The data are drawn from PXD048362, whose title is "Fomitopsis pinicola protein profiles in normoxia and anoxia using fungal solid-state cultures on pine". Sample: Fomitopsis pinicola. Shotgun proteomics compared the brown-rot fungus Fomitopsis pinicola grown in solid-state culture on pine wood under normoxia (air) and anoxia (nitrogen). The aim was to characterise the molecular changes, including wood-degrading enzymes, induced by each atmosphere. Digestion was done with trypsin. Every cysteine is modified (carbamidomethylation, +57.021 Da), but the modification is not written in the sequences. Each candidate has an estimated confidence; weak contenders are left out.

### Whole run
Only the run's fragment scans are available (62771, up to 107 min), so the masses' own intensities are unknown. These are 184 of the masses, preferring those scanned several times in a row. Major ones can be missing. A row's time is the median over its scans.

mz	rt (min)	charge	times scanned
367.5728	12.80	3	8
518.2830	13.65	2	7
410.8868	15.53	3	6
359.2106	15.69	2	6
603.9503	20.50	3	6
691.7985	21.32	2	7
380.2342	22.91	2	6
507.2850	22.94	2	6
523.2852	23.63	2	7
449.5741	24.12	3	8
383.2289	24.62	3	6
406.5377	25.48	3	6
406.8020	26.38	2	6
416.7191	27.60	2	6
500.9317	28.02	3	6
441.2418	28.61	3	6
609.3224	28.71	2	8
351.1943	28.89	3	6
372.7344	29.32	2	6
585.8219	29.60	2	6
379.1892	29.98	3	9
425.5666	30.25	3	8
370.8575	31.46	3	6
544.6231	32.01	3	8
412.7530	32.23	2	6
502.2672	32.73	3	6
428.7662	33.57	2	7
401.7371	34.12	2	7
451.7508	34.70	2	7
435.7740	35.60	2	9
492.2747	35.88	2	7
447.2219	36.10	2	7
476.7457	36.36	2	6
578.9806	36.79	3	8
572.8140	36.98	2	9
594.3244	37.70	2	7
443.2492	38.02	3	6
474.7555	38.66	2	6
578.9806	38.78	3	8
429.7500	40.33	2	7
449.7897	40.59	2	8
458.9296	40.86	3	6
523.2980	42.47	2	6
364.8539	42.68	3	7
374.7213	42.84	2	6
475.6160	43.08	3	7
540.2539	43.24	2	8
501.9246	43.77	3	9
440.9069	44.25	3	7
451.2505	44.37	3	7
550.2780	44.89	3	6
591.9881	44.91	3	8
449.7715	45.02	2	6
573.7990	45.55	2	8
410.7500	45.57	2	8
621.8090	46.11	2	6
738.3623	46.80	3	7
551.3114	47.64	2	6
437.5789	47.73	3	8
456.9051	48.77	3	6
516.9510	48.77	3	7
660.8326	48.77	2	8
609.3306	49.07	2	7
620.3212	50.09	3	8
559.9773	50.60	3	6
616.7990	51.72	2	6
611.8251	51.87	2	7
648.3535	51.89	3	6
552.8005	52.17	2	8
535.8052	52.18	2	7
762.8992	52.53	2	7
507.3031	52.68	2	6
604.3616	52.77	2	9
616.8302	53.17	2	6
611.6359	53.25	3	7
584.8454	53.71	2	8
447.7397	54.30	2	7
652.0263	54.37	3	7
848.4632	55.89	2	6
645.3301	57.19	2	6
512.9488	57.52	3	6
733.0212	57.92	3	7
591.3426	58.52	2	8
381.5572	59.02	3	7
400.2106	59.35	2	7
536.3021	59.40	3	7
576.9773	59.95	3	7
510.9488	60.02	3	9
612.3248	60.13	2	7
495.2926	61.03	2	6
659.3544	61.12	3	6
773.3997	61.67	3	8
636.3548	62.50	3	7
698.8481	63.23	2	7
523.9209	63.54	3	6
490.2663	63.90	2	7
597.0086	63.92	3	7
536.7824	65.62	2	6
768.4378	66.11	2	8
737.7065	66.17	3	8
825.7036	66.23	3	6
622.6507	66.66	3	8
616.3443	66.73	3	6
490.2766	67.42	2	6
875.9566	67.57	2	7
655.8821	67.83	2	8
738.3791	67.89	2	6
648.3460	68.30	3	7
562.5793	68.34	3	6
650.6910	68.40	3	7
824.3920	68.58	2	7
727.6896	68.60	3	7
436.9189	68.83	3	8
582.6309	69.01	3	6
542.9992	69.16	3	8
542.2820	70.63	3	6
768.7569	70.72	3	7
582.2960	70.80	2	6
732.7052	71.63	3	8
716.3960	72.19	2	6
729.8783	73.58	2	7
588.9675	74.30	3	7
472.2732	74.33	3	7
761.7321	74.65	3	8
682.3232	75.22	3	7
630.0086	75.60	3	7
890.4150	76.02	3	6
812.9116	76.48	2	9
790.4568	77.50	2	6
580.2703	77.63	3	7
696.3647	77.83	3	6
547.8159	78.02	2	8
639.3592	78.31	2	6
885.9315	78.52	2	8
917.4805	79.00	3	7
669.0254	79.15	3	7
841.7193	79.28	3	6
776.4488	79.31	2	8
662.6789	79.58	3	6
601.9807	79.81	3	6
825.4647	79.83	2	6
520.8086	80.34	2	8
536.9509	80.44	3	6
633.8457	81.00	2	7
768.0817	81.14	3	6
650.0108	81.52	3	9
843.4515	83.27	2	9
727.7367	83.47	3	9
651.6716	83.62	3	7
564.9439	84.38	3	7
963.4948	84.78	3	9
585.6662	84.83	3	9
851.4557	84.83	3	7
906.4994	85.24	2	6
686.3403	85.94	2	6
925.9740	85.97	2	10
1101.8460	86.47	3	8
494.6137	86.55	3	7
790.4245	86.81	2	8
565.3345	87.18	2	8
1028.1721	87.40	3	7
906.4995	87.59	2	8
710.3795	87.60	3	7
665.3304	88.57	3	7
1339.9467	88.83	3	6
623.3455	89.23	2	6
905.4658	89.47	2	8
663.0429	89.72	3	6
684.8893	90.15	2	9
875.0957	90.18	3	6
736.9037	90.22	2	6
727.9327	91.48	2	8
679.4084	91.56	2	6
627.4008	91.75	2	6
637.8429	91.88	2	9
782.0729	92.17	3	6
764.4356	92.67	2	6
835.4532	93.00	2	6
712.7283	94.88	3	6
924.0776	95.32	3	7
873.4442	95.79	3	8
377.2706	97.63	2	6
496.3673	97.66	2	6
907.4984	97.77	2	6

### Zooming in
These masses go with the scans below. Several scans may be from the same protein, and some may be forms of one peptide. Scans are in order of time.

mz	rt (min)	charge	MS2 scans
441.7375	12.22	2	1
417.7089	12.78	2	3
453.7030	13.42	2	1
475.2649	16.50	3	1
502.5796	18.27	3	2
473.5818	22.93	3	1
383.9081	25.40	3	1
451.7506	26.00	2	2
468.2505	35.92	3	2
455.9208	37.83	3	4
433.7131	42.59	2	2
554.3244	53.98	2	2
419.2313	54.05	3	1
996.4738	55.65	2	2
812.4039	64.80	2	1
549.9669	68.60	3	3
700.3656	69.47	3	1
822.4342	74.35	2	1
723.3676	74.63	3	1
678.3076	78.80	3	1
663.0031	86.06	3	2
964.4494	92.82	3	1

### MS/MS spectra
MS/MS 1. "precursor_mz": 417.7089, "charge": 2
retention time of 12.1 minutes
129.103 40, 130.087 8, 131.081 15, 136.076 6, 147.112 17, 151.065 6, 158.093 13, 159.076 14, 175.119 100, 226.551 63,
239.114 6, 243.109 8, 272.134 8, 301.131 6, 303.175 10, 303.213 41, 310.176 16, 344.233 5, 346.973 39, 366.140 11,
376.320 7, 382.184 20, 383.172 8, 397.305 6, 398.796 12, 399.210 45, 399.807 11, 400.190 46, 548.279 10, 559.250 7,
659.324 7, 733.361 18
Top hit: TGQTHYK, probability 0.95
From: Mitochondrial aspartate-glutamate transporter AGC1 (FOMPIDRAFT_1022455, S8FQH4, Fomitopsis schrenkii)
Peak assignments: 147.11 is y1; 310.18 is y2; 548.28 is y4; 733.36 is y6; 159.08 is b2; 129.10 is y1-H2O; 130.09 is y1-NH3; 131.08 is a2; 136.08 is immonium Y

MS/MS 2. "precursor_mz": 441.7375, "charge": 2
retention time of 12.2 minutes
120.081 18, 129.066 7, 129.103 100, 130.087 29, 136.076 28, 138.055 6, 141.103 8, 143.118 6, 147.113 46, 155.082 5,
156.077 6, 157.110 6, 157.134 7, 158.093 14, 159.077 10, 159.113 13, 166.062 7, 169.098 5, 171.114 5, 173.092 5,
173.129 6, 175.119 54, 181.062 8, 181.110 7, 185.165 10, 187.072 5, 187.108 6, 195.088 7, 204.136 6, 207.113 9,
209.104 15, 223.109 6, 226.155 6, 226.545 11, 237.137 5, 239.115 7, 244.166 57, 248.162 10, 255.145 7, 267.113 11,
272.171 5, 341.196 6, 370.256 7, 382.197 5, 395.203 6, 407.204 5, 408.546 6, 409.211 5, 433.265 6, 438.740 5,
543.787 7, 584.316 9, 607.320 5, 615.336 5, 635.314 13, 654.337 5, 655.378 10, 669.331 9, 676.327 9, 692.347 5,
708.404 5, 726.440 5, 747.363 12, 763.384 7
Top hit: unidentified

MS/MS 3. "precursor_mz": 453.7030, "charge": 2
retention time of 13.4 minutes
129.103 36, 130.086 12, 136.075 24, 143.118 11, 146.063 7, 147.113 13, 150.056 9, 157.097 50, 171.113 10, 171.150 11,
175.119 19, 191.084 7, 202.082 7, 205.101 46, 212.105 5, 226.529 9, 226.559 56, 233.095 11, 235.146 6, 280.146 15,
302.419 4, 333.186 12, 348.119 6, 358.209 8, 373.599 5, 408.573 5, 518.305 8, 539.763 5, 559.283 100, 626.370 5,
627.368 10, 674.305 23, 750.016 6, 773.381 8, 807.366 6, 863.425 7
Top hit: TMDPETGR, probability 0.90
From: Mitochondrial aspartate-glutamate transporter AGC1 (FOMPIDRAFT_1022455, S8FQH4, Fomitopsis schrenkii)
Peak assignments: 175.12 is y1; 333.19 is y3; 559.28 is y5; 280.15 is y5 2+; 674.31 is y6; 233.10 is b2; 348.12 is b3; 205.10 is a2

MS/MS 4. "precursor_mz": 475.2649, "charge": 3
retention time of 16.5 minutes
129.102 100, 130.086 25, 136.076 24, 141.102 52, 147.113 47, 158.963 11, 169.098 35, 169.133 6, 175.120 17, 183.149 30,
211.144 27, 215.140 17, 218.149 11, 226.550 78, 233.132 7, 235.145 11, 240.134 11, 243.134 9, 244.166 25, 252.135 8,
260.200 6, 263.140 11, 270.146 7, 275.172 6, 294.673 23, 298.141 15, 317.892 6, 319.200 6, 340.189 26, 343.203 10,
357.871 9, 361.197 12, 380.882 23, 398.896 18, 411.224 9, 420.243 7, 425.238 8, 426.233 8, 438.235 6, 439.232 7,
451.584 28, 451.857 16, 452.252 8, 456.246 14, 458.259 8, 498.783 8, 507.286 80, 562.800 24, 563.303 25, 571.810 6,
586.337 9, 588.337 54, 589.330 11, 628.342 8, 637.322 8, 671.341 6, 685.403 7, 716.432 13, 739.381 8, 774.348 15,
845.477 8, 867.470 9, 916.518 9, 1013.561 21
Top hit: APLEPAEKPATTAK, probability 0.99
From: Mitochondrial aspartate-glutamate transporter AGC1 (FOMPIDRAFT_1022455, S8FQH4, Fomitopsis schrenkii)
Peak assignments: 147.11 is y1; 218.15 is y2; 319.20 is y3; 420.24 is y4; 588.34 is y6; 294.67 is y6 2+; 716.43 is y7; 845.48 is y8; 916.52 is y9; 1013.56 is y10; 507.29 is y10 2+; 571.81 is y11 2+; 628.34 is y12 2+; 451.58 is y13 3+; 169.10 is b2; 411.22 is b4; 129.10 is y1-H2O; 130.09 is y1-NH3; 562.80 is y11-H2O 2+; 563.30 is y11-NH3 2+; 458.26 is b9-H2O 2+; 141.10 is a2; 252.14 is internal-PAT-H2O; 270.15 is internal-PAT; 298.14 is internal-EPA; 340.19 is internal-PLE; 426.23 is internal-PAEK; 637.32 is internal-PLEPAE

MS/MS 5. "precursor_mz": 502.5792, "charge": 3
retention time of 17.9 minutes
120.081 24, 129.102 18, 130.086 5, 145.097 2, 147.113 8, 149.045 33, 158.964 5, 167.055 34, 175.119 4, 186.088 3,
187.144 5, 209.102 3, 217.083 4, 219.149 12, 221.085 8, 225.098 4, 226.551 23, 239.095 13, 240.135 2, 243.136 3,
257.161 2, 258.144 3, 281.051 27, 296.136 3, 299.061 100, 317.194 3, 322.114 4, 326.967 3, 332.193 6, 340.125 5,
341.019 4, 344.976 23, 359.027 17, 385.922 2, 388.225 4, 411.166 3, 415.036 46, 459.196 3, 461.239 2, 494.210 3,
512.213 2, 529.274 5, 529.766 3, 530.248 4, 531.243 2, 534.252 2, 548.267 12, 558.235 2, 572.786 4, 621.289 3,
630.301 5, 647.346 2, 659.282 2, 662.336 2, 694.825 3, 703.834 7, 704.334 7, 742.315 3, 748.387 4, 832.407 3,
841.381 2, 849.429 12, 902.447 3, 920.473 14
Top hit: unidentified

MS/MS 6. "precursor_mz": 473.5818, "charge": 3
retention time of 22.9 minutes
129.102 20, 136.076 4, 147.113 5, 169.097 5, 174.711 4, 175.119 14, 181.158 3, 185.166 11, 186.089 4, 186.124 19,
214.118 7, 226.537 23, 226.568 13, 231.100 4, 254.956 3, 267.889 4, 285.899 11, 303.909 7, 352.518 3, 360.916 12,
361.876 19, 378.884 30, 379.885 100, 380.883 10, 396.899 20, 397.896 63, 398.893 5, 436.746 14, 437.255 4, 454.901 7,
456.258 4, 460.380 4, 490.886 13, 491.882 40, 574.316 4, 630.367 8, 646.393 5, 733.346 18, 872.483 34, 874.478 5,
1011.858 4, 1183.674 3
Top hit: NVM[Oxidation]SVPETELKR, probability 0.90
From: Mitochondrial aspartate-glutamate transporter AGC1 (FOMPIDRAFT_1022455, S8FQH4, Fomitopsis schrenkii)
Peak assignments: 175.12 is y1; 646.39 is y5; 872.48 is y7; 436.75 is y7 2+; 214.12 is b2; 186.12 is a2

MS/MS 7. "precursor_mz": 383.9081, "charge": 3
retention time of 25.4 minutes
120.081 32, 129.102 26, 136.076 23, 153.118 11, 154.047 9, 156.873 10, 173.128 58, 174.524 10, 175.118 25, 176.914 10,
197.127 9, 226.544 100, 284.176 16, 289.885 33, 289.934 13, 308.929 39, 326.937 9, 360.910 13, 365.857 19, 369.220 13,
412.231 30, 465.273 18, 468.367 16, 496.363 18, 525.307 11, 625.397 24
Top hit: RIILEIAGHK, probability 0.80
From: Mitochondrial aspartate-glutamate transporter AGC1 (FOMPIDRAFT_1022455, S8FQH4, Fomitopsis schrenkii), if the peptide is right
Peak assignments: 284.18 is y2; 412.23 is y4; 525.31 is y5; 496.36 is b4; 625.40 is b5; 129.10 is y1-H2O; 468.37 is a4

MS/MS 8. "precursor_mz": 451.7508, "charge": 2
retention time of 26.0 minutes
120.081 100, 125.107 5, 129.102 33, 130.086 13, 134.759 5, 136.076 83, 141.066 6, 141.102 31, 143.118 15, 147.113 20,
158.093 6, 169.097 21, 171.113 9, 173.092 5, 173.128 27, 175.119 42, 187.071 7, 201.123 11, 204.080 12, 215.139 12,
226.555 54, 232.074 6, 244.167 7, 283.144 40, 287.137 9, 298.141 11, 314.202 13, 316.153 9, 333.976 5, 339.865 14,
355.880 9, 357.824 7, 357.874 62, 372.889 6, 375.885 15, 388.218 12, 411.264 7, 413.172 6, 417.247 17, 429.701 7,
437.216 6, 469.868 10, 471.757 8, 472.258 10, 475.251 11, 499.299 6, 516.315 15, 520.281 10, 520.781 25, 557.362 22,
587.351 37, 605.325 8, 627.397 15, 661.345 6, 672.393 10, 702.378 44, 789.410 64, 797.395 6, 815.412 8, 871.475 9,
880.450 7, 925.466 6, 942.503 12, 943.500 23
Top hit: LSDAVIER, probability 0.99
From: Mitochondrial aspartate-glutamate transporter AGC1 (FOMPIDRAFT_1022455, S8FQH4, Fomitopsis schrenkii)
Peak assignments: 175.12 is y1; 417.25 is y3; 516.32 is y4; 587.35 is y5; 702.38 is y6; 789.41 is y7; 201.12 is b2; 316.15 is b3; 158.09 is y1-NH3; 287.14 is y2-NH3; 298.14 is b3-H2O; 173.13 is a2

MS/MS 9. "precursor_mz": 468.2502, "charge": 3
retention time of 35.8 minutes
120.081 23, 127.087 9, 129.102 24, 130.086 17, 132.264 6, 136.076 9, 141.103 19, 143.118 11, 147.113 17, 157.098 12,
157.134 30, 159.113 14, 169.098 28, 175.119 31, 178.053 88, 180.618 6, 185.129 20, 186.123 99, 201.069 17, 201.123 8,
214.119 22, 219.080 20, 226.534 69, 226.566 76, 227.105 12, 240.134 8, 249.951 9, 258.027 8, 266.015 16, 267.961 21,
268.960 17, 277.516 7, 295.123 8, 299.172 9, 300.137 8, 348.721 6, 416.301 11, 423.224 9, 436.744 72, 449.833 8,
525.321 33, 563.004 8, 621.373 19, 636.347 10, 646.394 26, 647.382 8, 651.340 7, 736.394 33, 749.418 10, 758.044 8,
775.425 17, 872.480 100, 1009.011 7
Compared with scan 6, this peptide measures about 15.99 Da lighter. Recurring here: scan 6's b2, y1, y5, y7 and y7 2+.
Top hit: NVMSVPETELKR, probability 0.99
From: Mitochondrial aspartate-glutamate transporter AGC1 (FOMPIDRAFT_1022455, S8FQH4, Fomitopsis schrenkii)
Peak assignments: 175.12 is y1; 416.30 is y3; 646.39 is y5; 775.43 is y6; 872.48 is y7; 436.74 is y7 2+; 214.12 is b2; 636.35 is y11-NH3 2+; 186.12 is a2

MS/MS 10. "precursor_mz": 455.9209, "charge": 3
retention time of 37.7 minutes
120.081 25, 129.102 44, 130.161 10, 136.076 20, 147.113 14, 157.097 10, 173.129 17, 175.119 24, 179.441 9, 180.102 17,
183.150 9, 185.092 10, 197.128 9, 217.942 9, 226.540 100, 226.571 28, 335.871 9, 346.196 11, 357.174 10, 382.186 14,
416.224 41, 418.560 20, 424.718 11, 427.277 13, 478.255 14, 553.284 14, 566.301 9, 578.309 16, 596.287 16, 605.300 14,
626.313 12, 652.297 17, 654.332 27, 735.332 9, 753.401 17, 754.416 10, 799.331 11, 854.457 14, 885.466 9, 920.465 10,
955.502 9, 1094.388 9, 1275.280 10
Top hit: LPSLTTVTHPSGR, probability 0.99
From: Mitochondrial aspartate-glutamate transporter AGC1 (FOMPIDRAFT_1022455, S8FQH4, Fomitopsis schrenkii)
Peak assignments: 175.12 is y1; 416.22 is y4; 553.28 is y5; 654.33 is y6; 753.40 is y7; 955.50 is y9; 478.26 is y9 2+; 578.31 is y11 2+; 183.15 is a2

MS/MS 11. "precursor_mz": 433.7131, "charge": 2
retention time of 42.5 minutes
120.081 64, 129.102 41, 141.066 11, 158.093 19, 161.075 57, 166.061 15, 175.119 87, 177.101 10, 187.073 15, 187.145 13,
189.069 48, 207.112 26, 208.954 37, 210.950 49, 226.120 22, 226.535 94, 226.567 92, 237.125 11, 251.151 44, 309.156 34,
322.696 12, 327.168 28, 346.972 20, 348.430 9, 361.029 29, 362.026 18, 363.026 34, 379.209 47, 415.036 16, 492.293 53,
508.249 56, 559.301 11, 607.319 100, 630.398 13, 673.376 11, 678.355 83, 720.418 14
Top hit: GMADAFVR, probability 0.95
From: Mitochondrial aspartate-glutamate transporter AGC1 (FOMPIDRAFT_1022455, S8FQH4, Fomitopsis schrenkii)
Peak assignments: 175.12 is y1; 492.29 is y4; 607.32 is y5; 678.36 is y6; 189.07 is b2; 158.09 is y1-NH3; 161.08 is a2; 120.08 is immonium F

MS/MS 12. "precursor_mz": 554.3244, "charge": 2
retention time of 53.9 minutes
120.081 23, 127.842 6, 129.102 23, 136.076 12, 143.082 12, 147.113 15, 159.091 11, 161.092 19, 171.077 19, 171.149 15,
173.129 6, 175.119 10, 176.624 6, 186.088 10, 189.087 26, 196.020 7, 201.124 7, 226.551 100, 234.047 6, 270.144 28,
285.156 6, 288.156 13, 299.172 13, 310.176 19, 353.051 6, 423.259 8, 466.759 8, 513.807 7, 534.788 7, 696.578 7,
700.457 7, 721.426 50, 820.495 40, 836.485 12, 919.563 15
Top hit: STVVGQLLYK, probability 0.99
From: Mitochondrial aspartate-glutamate transporter AGC1 (FOMPIDRAFT_1022455, S8FQH4, Fomitopsis schrenkii)
Peak assignments: 147.11 is y1; 310.18 is y2; 423.26 is y3; 721.43 is y6; 820.50 is y7; 919.56 is y8; 189.09 is b2; 288.16 is b3; 129.10 is y1-H2O; 171.08 is b2-H2O; 270.14 is b3-H2O; 161.09 is a2; 173.13 is internal-TV-CO; 186.09 is internal-GQ; 201.12 is internal-TV; 285.16 is internal-VGQ; 299.17 is internal-GQL; 136.08 is immonium Y

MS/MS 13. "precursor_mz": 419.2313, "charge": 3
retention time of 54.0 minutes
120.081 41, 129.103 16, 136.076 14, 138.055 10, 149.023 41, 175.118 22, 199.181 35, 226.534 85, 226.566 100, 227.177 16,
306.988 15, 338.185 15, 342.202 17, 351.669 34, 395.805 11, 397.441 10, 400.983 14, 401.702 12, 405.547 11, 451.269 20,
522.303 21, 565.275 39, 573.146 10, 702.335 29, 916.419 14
Top hit: ILLDVHGEFGR, probability 0.99
From: Mitochondrial aspartate-glutamate transporter AGC1 (FOMPIDRAFT_1022455, S8FQH4, Fomitopsis schrenkii)
Peak assignments: 175.12 is y1; 565.28 is y5; 702.34 is y6; 351.67 is y6 2+; 916.42 is y8; 227.18 is b2; 199.18 is a2; 342.20 is internal-LLD; 120.08 is immonium F

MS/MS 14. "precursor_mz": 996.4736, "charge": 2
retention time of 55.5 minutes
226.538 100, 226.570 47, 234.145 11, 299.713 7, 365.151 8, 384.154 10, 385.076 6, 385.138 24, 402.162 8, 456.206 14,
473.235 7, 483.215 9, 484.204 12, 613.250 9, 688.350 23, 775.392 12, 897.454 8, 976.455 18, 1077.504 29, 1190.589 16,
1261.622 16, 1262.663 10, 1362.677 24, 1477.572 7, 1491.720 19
Top hit: QGTDVETALTSNSPEDLSK, probability 0.99
From: Mitochondrial aspartate-glutamate transporter AGC1 (FOMPIDRAFT_1022455, S8FQH4, Fomitopsis schrenkii)
Peak assignments: 234.15 is y2; 688.35 is y6; 775.39 is y7; 976.46 is y9; 1077.50 is y10; 1190.59 is y11; 1261.62 is y12; 1362.68 is y13; 1491.72 is y14; 402.16 is b4; 384.15 is b4-H2O; 385.14 is b4-NH3; 483.22 is b5-H2O; 484.20 is b5-NH3; 613.25 is b6-NH3

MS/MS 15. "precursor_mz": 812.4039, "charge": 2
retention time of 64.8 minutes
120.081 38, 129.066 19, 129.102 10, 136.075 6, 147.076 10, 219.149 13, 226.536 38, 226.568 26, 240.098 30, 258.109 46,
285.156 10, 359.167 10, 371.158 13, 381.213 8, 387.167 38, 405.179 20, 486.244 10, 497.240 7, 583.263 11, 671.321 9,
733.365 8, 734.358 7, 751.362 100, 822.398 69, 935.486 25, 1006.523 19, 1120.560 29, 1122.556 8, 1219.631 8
Top hit: EQFVNAIAPASDFSK, probability 0.99
From: Mitochondrial aspartate-glutamate transporter AGC1 (FOMPIDRAFT_1022455, S8FQH4, Fomitopsis schrenkii)
Peak assignments: 381.21 is y3; 751.36 is y7; 822.40 is y8; 935.49 is y9; 1006.52 is y10; 1120.56 is y11; 1219.63 is y12; 258.11 is b2; 405.18 is b3; 129.10 is y1-H2O; 240.10 is b2-H2O; 387.17 is b3-H2O; 671.32 is b6-H2O; 285.16 is internal-VNA; 371.16 is internal-PASD; 120.08 is immonium F

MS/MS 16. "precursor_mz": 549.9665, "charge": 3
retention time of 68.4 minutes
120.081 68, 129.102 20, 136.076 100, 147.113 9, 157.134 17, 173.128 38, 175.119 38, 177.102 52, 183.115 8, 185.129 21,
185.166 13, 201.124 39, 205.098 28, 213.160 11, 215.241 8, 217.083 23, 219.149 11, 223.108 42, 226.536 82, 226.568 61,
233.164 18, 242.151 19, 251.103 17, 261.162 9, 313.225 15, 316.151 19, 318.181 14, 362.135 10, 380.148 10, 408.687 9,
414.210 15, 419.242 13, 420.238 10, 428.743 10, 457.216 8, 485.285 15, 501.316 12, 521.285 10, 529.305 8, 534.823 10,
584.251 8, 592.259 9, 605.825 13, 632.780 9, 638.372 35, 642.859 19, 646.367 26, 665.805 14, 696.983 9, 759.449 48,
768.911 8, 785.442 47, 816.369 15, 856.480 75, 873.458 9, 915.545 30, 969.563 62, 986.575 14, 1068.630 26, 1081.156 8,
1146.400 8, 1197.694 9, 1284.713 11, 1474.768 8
Top hit: ISYSEVIAFHNIVR, probability 0.99
From: Mitochondrial aspartate-glutamate transporter AGC1 (FOMPIDRAFT_1022455, S8FQH4, Fomitopsis schrenkii)
Peak assignments: 175.12 is y1; 501.32 is y4; 638.37 is y5; 785.44 is y6; 856.48 is y7; 428.74 is y7 2+; 969.56 is y8; 485.29 is y8 2+; 1068.63 is y9; 534.82 is y9 2+; 1284.71 is y11; 642.86 is y11 2+; 201.12 is b2; 183.12 is b2-H2O; 173.13 is a2; 157.13 is internal-IA-CO; 185.13 is internal-IA; 185.17 is internal-VI-CO; 213.16 is internal-VI; 217.08 is internal-SE; 223.11 is internal-SY-CO; 251.10 is internal-SY; 316.15 is internal-SEV; 362.14 is internal-YSE-H2O; 380.15 is internal-YSE; 120.08 is immonium F; 136.08 is immonium Y

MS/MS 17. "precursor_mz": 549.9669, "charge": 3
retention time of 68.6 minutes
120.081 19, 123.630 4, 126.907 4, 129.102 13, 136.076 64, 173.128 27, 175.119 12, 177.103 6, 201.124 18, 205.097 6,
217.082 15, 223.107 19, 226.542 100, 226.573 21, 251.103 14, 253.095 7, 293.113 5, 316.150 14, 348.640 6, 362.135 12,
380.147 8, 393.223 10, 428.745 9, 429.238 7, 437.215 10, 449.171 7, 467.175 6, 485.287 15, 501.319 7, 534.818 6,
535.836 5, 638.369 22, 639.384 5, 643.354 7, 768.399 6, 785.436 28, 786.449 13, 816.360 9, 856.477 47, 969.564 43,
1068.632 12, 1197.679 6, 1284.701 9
The same precursor as scan 16 and at about the same time. Recurring here: scan 16's y6, y7, y7 2+, y8, y8 2+, y9, y9 2+ and y11.
Top hit: ISYSEVIAFHNIVR, probability 0.99
From: Mitochondrial aspartate-glutamate transporter AGC1 (FOMPIDRAFT_1022455, S8FQH4, Fomitopsis schrenkii)
Peak assignments: 175.12 is y1; 501.32 is y4; 638.37 is y5; 785.44 is y6; 393.22 is y6 2+; 856.48 is y7; 428.75 is y7 2+; 969.56 is y8; 485.29 is y8 2+; 1068.63 is y9; 534.82 is y9 2+; 1197.68 is y10; 1284.70 is y11; 201.12 is b2; 173.13 is a2; 217.08 is internal-SE; 223.11 is internal-SY-CO; 251.10 is internal-SY; 316.15 is internal-SEV; 362.14 is internal-YSE-H2O; 380.15 is internal-YSE; 467.18 is internal-SYSE; 120.08 is immonium F; 136.08 is immonium Y

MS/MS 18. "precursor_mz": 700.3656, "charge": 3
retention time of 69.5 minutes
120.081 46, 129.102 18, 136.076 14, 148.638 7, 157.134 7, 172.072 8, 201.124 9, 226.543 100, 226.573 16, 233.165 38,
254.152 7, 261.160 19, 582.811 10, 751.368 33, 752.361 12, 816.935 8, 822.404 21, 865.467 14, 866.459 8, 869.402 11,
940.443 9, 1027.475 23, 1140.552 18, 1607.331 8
Top hit: FLSKEQFVNAIAPASDFSK, probability 0.60
From: Mitochondrial aspartate-glutamate transporter AGC1 (FOMPIDRAFT_1022455, S8FQH4, Fomitopsis schrenkii), if the peptide is right
Peak assignments: 751.37 is y7; 822.40 is y8; 261.16 is b2; 582.81 is b10 2+; 129.10 is y1-H2O; 233.17 is a2; 120.08 is immonium F

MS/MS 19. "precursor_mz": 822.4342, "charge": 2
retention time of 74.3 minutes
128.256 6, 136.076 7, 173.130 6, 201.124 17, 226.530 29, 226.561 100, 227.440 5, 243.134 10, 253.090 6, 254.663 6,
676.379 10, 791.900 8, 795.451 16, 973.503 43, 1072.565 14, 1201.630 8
Top hit: SLLEEVGGNVDLAATR, probability 0.90
From: RNA polymerase II degradation factor 1 (FOMPIDRAFT_1031168, S8E239, Fomitopsis schrenkii)
Peak assignments: 973.50 is y10; 1072.57 is y11; 1201.63 is y12; 201.12 is b2; 173.13 is a2

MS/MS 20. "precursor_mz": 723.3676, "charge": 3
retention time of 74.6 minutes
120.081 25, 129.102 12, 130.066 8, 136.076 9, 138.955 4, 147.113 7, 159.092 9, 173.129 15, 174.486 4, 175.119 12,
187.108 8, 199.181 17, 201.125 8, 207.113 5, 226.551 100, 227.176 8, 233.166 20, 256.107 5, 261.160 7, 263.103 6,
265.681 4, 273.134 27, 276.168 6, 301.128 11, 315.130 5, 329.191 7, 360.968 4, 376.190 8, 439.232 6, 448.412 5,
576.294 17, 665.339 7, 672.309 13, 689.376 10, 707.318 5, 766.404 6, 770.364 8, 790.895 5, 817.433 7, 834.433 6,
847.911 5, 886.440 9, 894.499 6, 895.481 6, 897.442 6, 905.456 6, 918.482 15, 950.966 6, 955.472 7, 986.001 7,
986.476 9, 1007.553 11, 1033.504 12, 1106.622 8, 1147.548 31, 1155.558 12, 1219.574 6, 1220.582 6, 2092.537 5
Top hit: unidentified

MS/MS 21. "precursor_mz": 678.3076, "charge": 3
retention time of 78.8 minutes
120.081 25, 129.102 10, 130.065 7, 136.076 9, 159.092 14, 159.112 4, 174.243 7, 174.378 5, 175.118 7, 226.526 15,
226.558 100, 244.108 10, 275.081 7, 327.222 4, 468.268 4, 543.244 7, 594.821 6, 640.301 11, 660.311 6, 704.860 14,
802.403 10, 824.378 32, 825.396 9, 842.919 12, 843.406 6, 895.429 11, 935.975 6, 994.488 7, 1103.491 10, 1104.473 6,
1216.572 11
Top hit: CGGWGWILGDEGGGYHVGR, probability 0.90
From: N-acetyl-D-glucosamine kinase (FOMPIDRAFT_1033959, S8FXS3, Fomitopsis schrenkii)
Peak assignments: 175.12 is y1; 468.27 is y4; 802.40 is y8; 1103.49 is y11; 1216.57 is y12; 275.08 is b3; 543.24 is y11-H2O 2+; 136.08 is immonium Y; 159.09 is immonium W

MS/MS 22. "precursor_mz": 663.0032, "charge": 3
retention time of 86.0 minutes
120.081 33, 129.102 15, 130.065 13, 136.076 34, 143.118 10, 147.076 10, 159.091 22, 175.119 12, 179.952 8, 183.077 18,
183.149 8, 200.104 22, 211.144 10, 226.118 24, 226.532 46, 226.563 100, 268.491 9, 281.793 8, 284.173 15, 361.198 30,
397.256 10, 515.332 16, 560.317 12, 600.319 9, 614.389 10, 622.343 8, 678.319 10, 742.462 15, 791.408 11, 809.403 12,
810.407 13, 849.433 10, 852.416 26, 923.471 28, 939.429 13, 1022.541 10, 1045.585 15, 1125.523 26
Top hit: SSPQFGFTLVAYEYLHK, probability 0.90
From: Mitochondrial aspartate-glutamate transporter AGC1 (FOMPIDRAFT_1022455, S8FQH4, Fomitopsis schrenkii)
Peak assignments: 284.17 is y2; 397.26 is y3; 560.32 is y4; 852.42 is y6; 923.47 is y7; 1022.54 is y8; 129.10 is y1-H2O; 849.43 is y14-H2O 2+; 147.08 is a2; 120.08 is immonium F; 136.08 is immonium Y

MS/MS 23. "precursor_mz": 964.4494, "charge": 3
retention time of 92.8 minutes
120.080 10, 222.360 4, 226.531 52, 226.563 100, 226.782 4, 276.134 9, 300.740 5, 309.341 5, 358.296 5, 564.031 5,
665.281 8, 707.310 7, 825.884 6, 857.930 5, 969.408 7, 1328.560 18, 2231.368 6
Top hit: FQNVFKENVGSEAIPFDFDCDWVK, probability 0.60
From: Mitochondrial aspartate-glutamate transporter AGC1 (FOMPIDRAFT_1022455, S8FQH4, Fomitopsis schrenkii), if the peptide is right
Peak assignments: 707.31 is y5; 969.41 is y7; 1328.56 is y10; 276.13 is b2; 120.08 is immonium F

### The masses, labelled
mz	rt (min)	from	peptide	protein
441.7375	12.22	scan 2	unlabelled	-
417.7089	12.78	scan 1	TGQTHYK	Mitochondrial aspartate-glutamate transporter AGC1 (S8FQH4)
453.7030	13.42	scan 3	TMDPETGR	Mitochondrial aspartate-glutamate transporter AGC1 (S8FQH4)
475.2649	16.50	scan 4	APLEPAEKPATTAK	Mitochondrial aspartate-glutamate transporter AGC1 (S8FQH4)
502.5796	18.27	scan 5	unlabelled	-
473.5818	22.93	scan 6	NVM[Oxidation]SVPETELKR	Mitochondrial aspartate-glutamate transporter AGC1 (S8FQH4)
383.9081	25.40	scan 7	RIILEIAGHK (uncertain)	Mitochondrial aspartate-glutamate transporter AGC1 (S8FQH4), if the peptide is right
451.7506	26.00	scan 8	LSDAVIER	Mitochondrial aspartate-glutamate transporter AGC1 (S8FQH4)
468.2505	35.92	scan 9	NVMSVPETELKR	Mitochondrial aspartate-glutamate transporter AGC1 (S8FQH4)
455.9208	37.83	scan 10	LPSLTTVTHPSGR	Mitochondrial aspartate-glutamate transporter AGC1 (S8FQH4)
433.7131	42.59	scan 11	GMADAFVR	Mitochondrial aspartate-glutamate transporter AGC1 (S8FQH4)
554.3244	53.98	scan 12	STVVGQLLYK	Mitochondrial aspartate-glutamate transporter AGC1 (S8FQH4)
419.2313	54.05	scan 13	ILLDVHGEFGR	Mitochondrial aspartate-glutamate transporter AGC1 (S8FQH4)
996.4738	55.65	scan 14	QGTDVETALTSNSPEDLSK	Mitochondrial aspartate-glutamate transporter AGC1 (S8FQH4)
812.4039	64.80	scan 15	EQFVNAIAPASDFSK	Mitochondrial aspartate-glutamate transporter AGC1 (S8FQH4)
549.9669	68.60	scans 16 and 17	ISYSEVIAFHNIVR	Mitochondrial aspartate-glutamate transporter AGC1 (S8FQH4)
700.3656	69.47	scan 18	FLSKEQFVNAIAPASDFSK (uncertain)	Mitochondrial aspartate-glutamate transporter AGC1 (S8FQH4), if the peptide is right
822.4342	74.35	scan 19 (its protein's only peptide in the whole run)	SLLEEVGGNVDLAATR	RNA polymerase II degradation factor 1 (S8E239) (rests on one peptide)
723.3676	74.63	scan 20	unlabelled	-
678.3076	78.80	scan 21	CGGWGWILGDEGGGYHVGR	N-acetyl-D-glucosamine kinase (S8FXS3)
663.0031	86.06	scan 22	SSPQFGFTLVAYEYLHK	Mitochondrial aspartate-glutamate transporter AGC1 (S8FQH4)
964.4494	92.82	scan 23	FQNVFKENVGSEAIPFDFDCDWVK (uncertain)	Mitochondrial aspartate-glutamate transporter AGC1 (S8FQH4), if the peptide is right

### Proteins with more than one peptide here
- Scans 1, 3, 4, 6, 8, 9, 10, 11, 12, 13, 14, 15, 16, 17 and 22: 13 peptides of Mitochondrial aspartate-glutamate transporter AGC1 (FOMPIDRAFT_1022455, S8FQH4, Fomitopsis schrenkii). These scans cover residues 38-49, 71-85, 229-263, 338-351, 387-396, 443-450, 585-599, 620-636, 644-662 and 671-681 of its 684 residues. Scans 7, 18 and 23 may belong here too.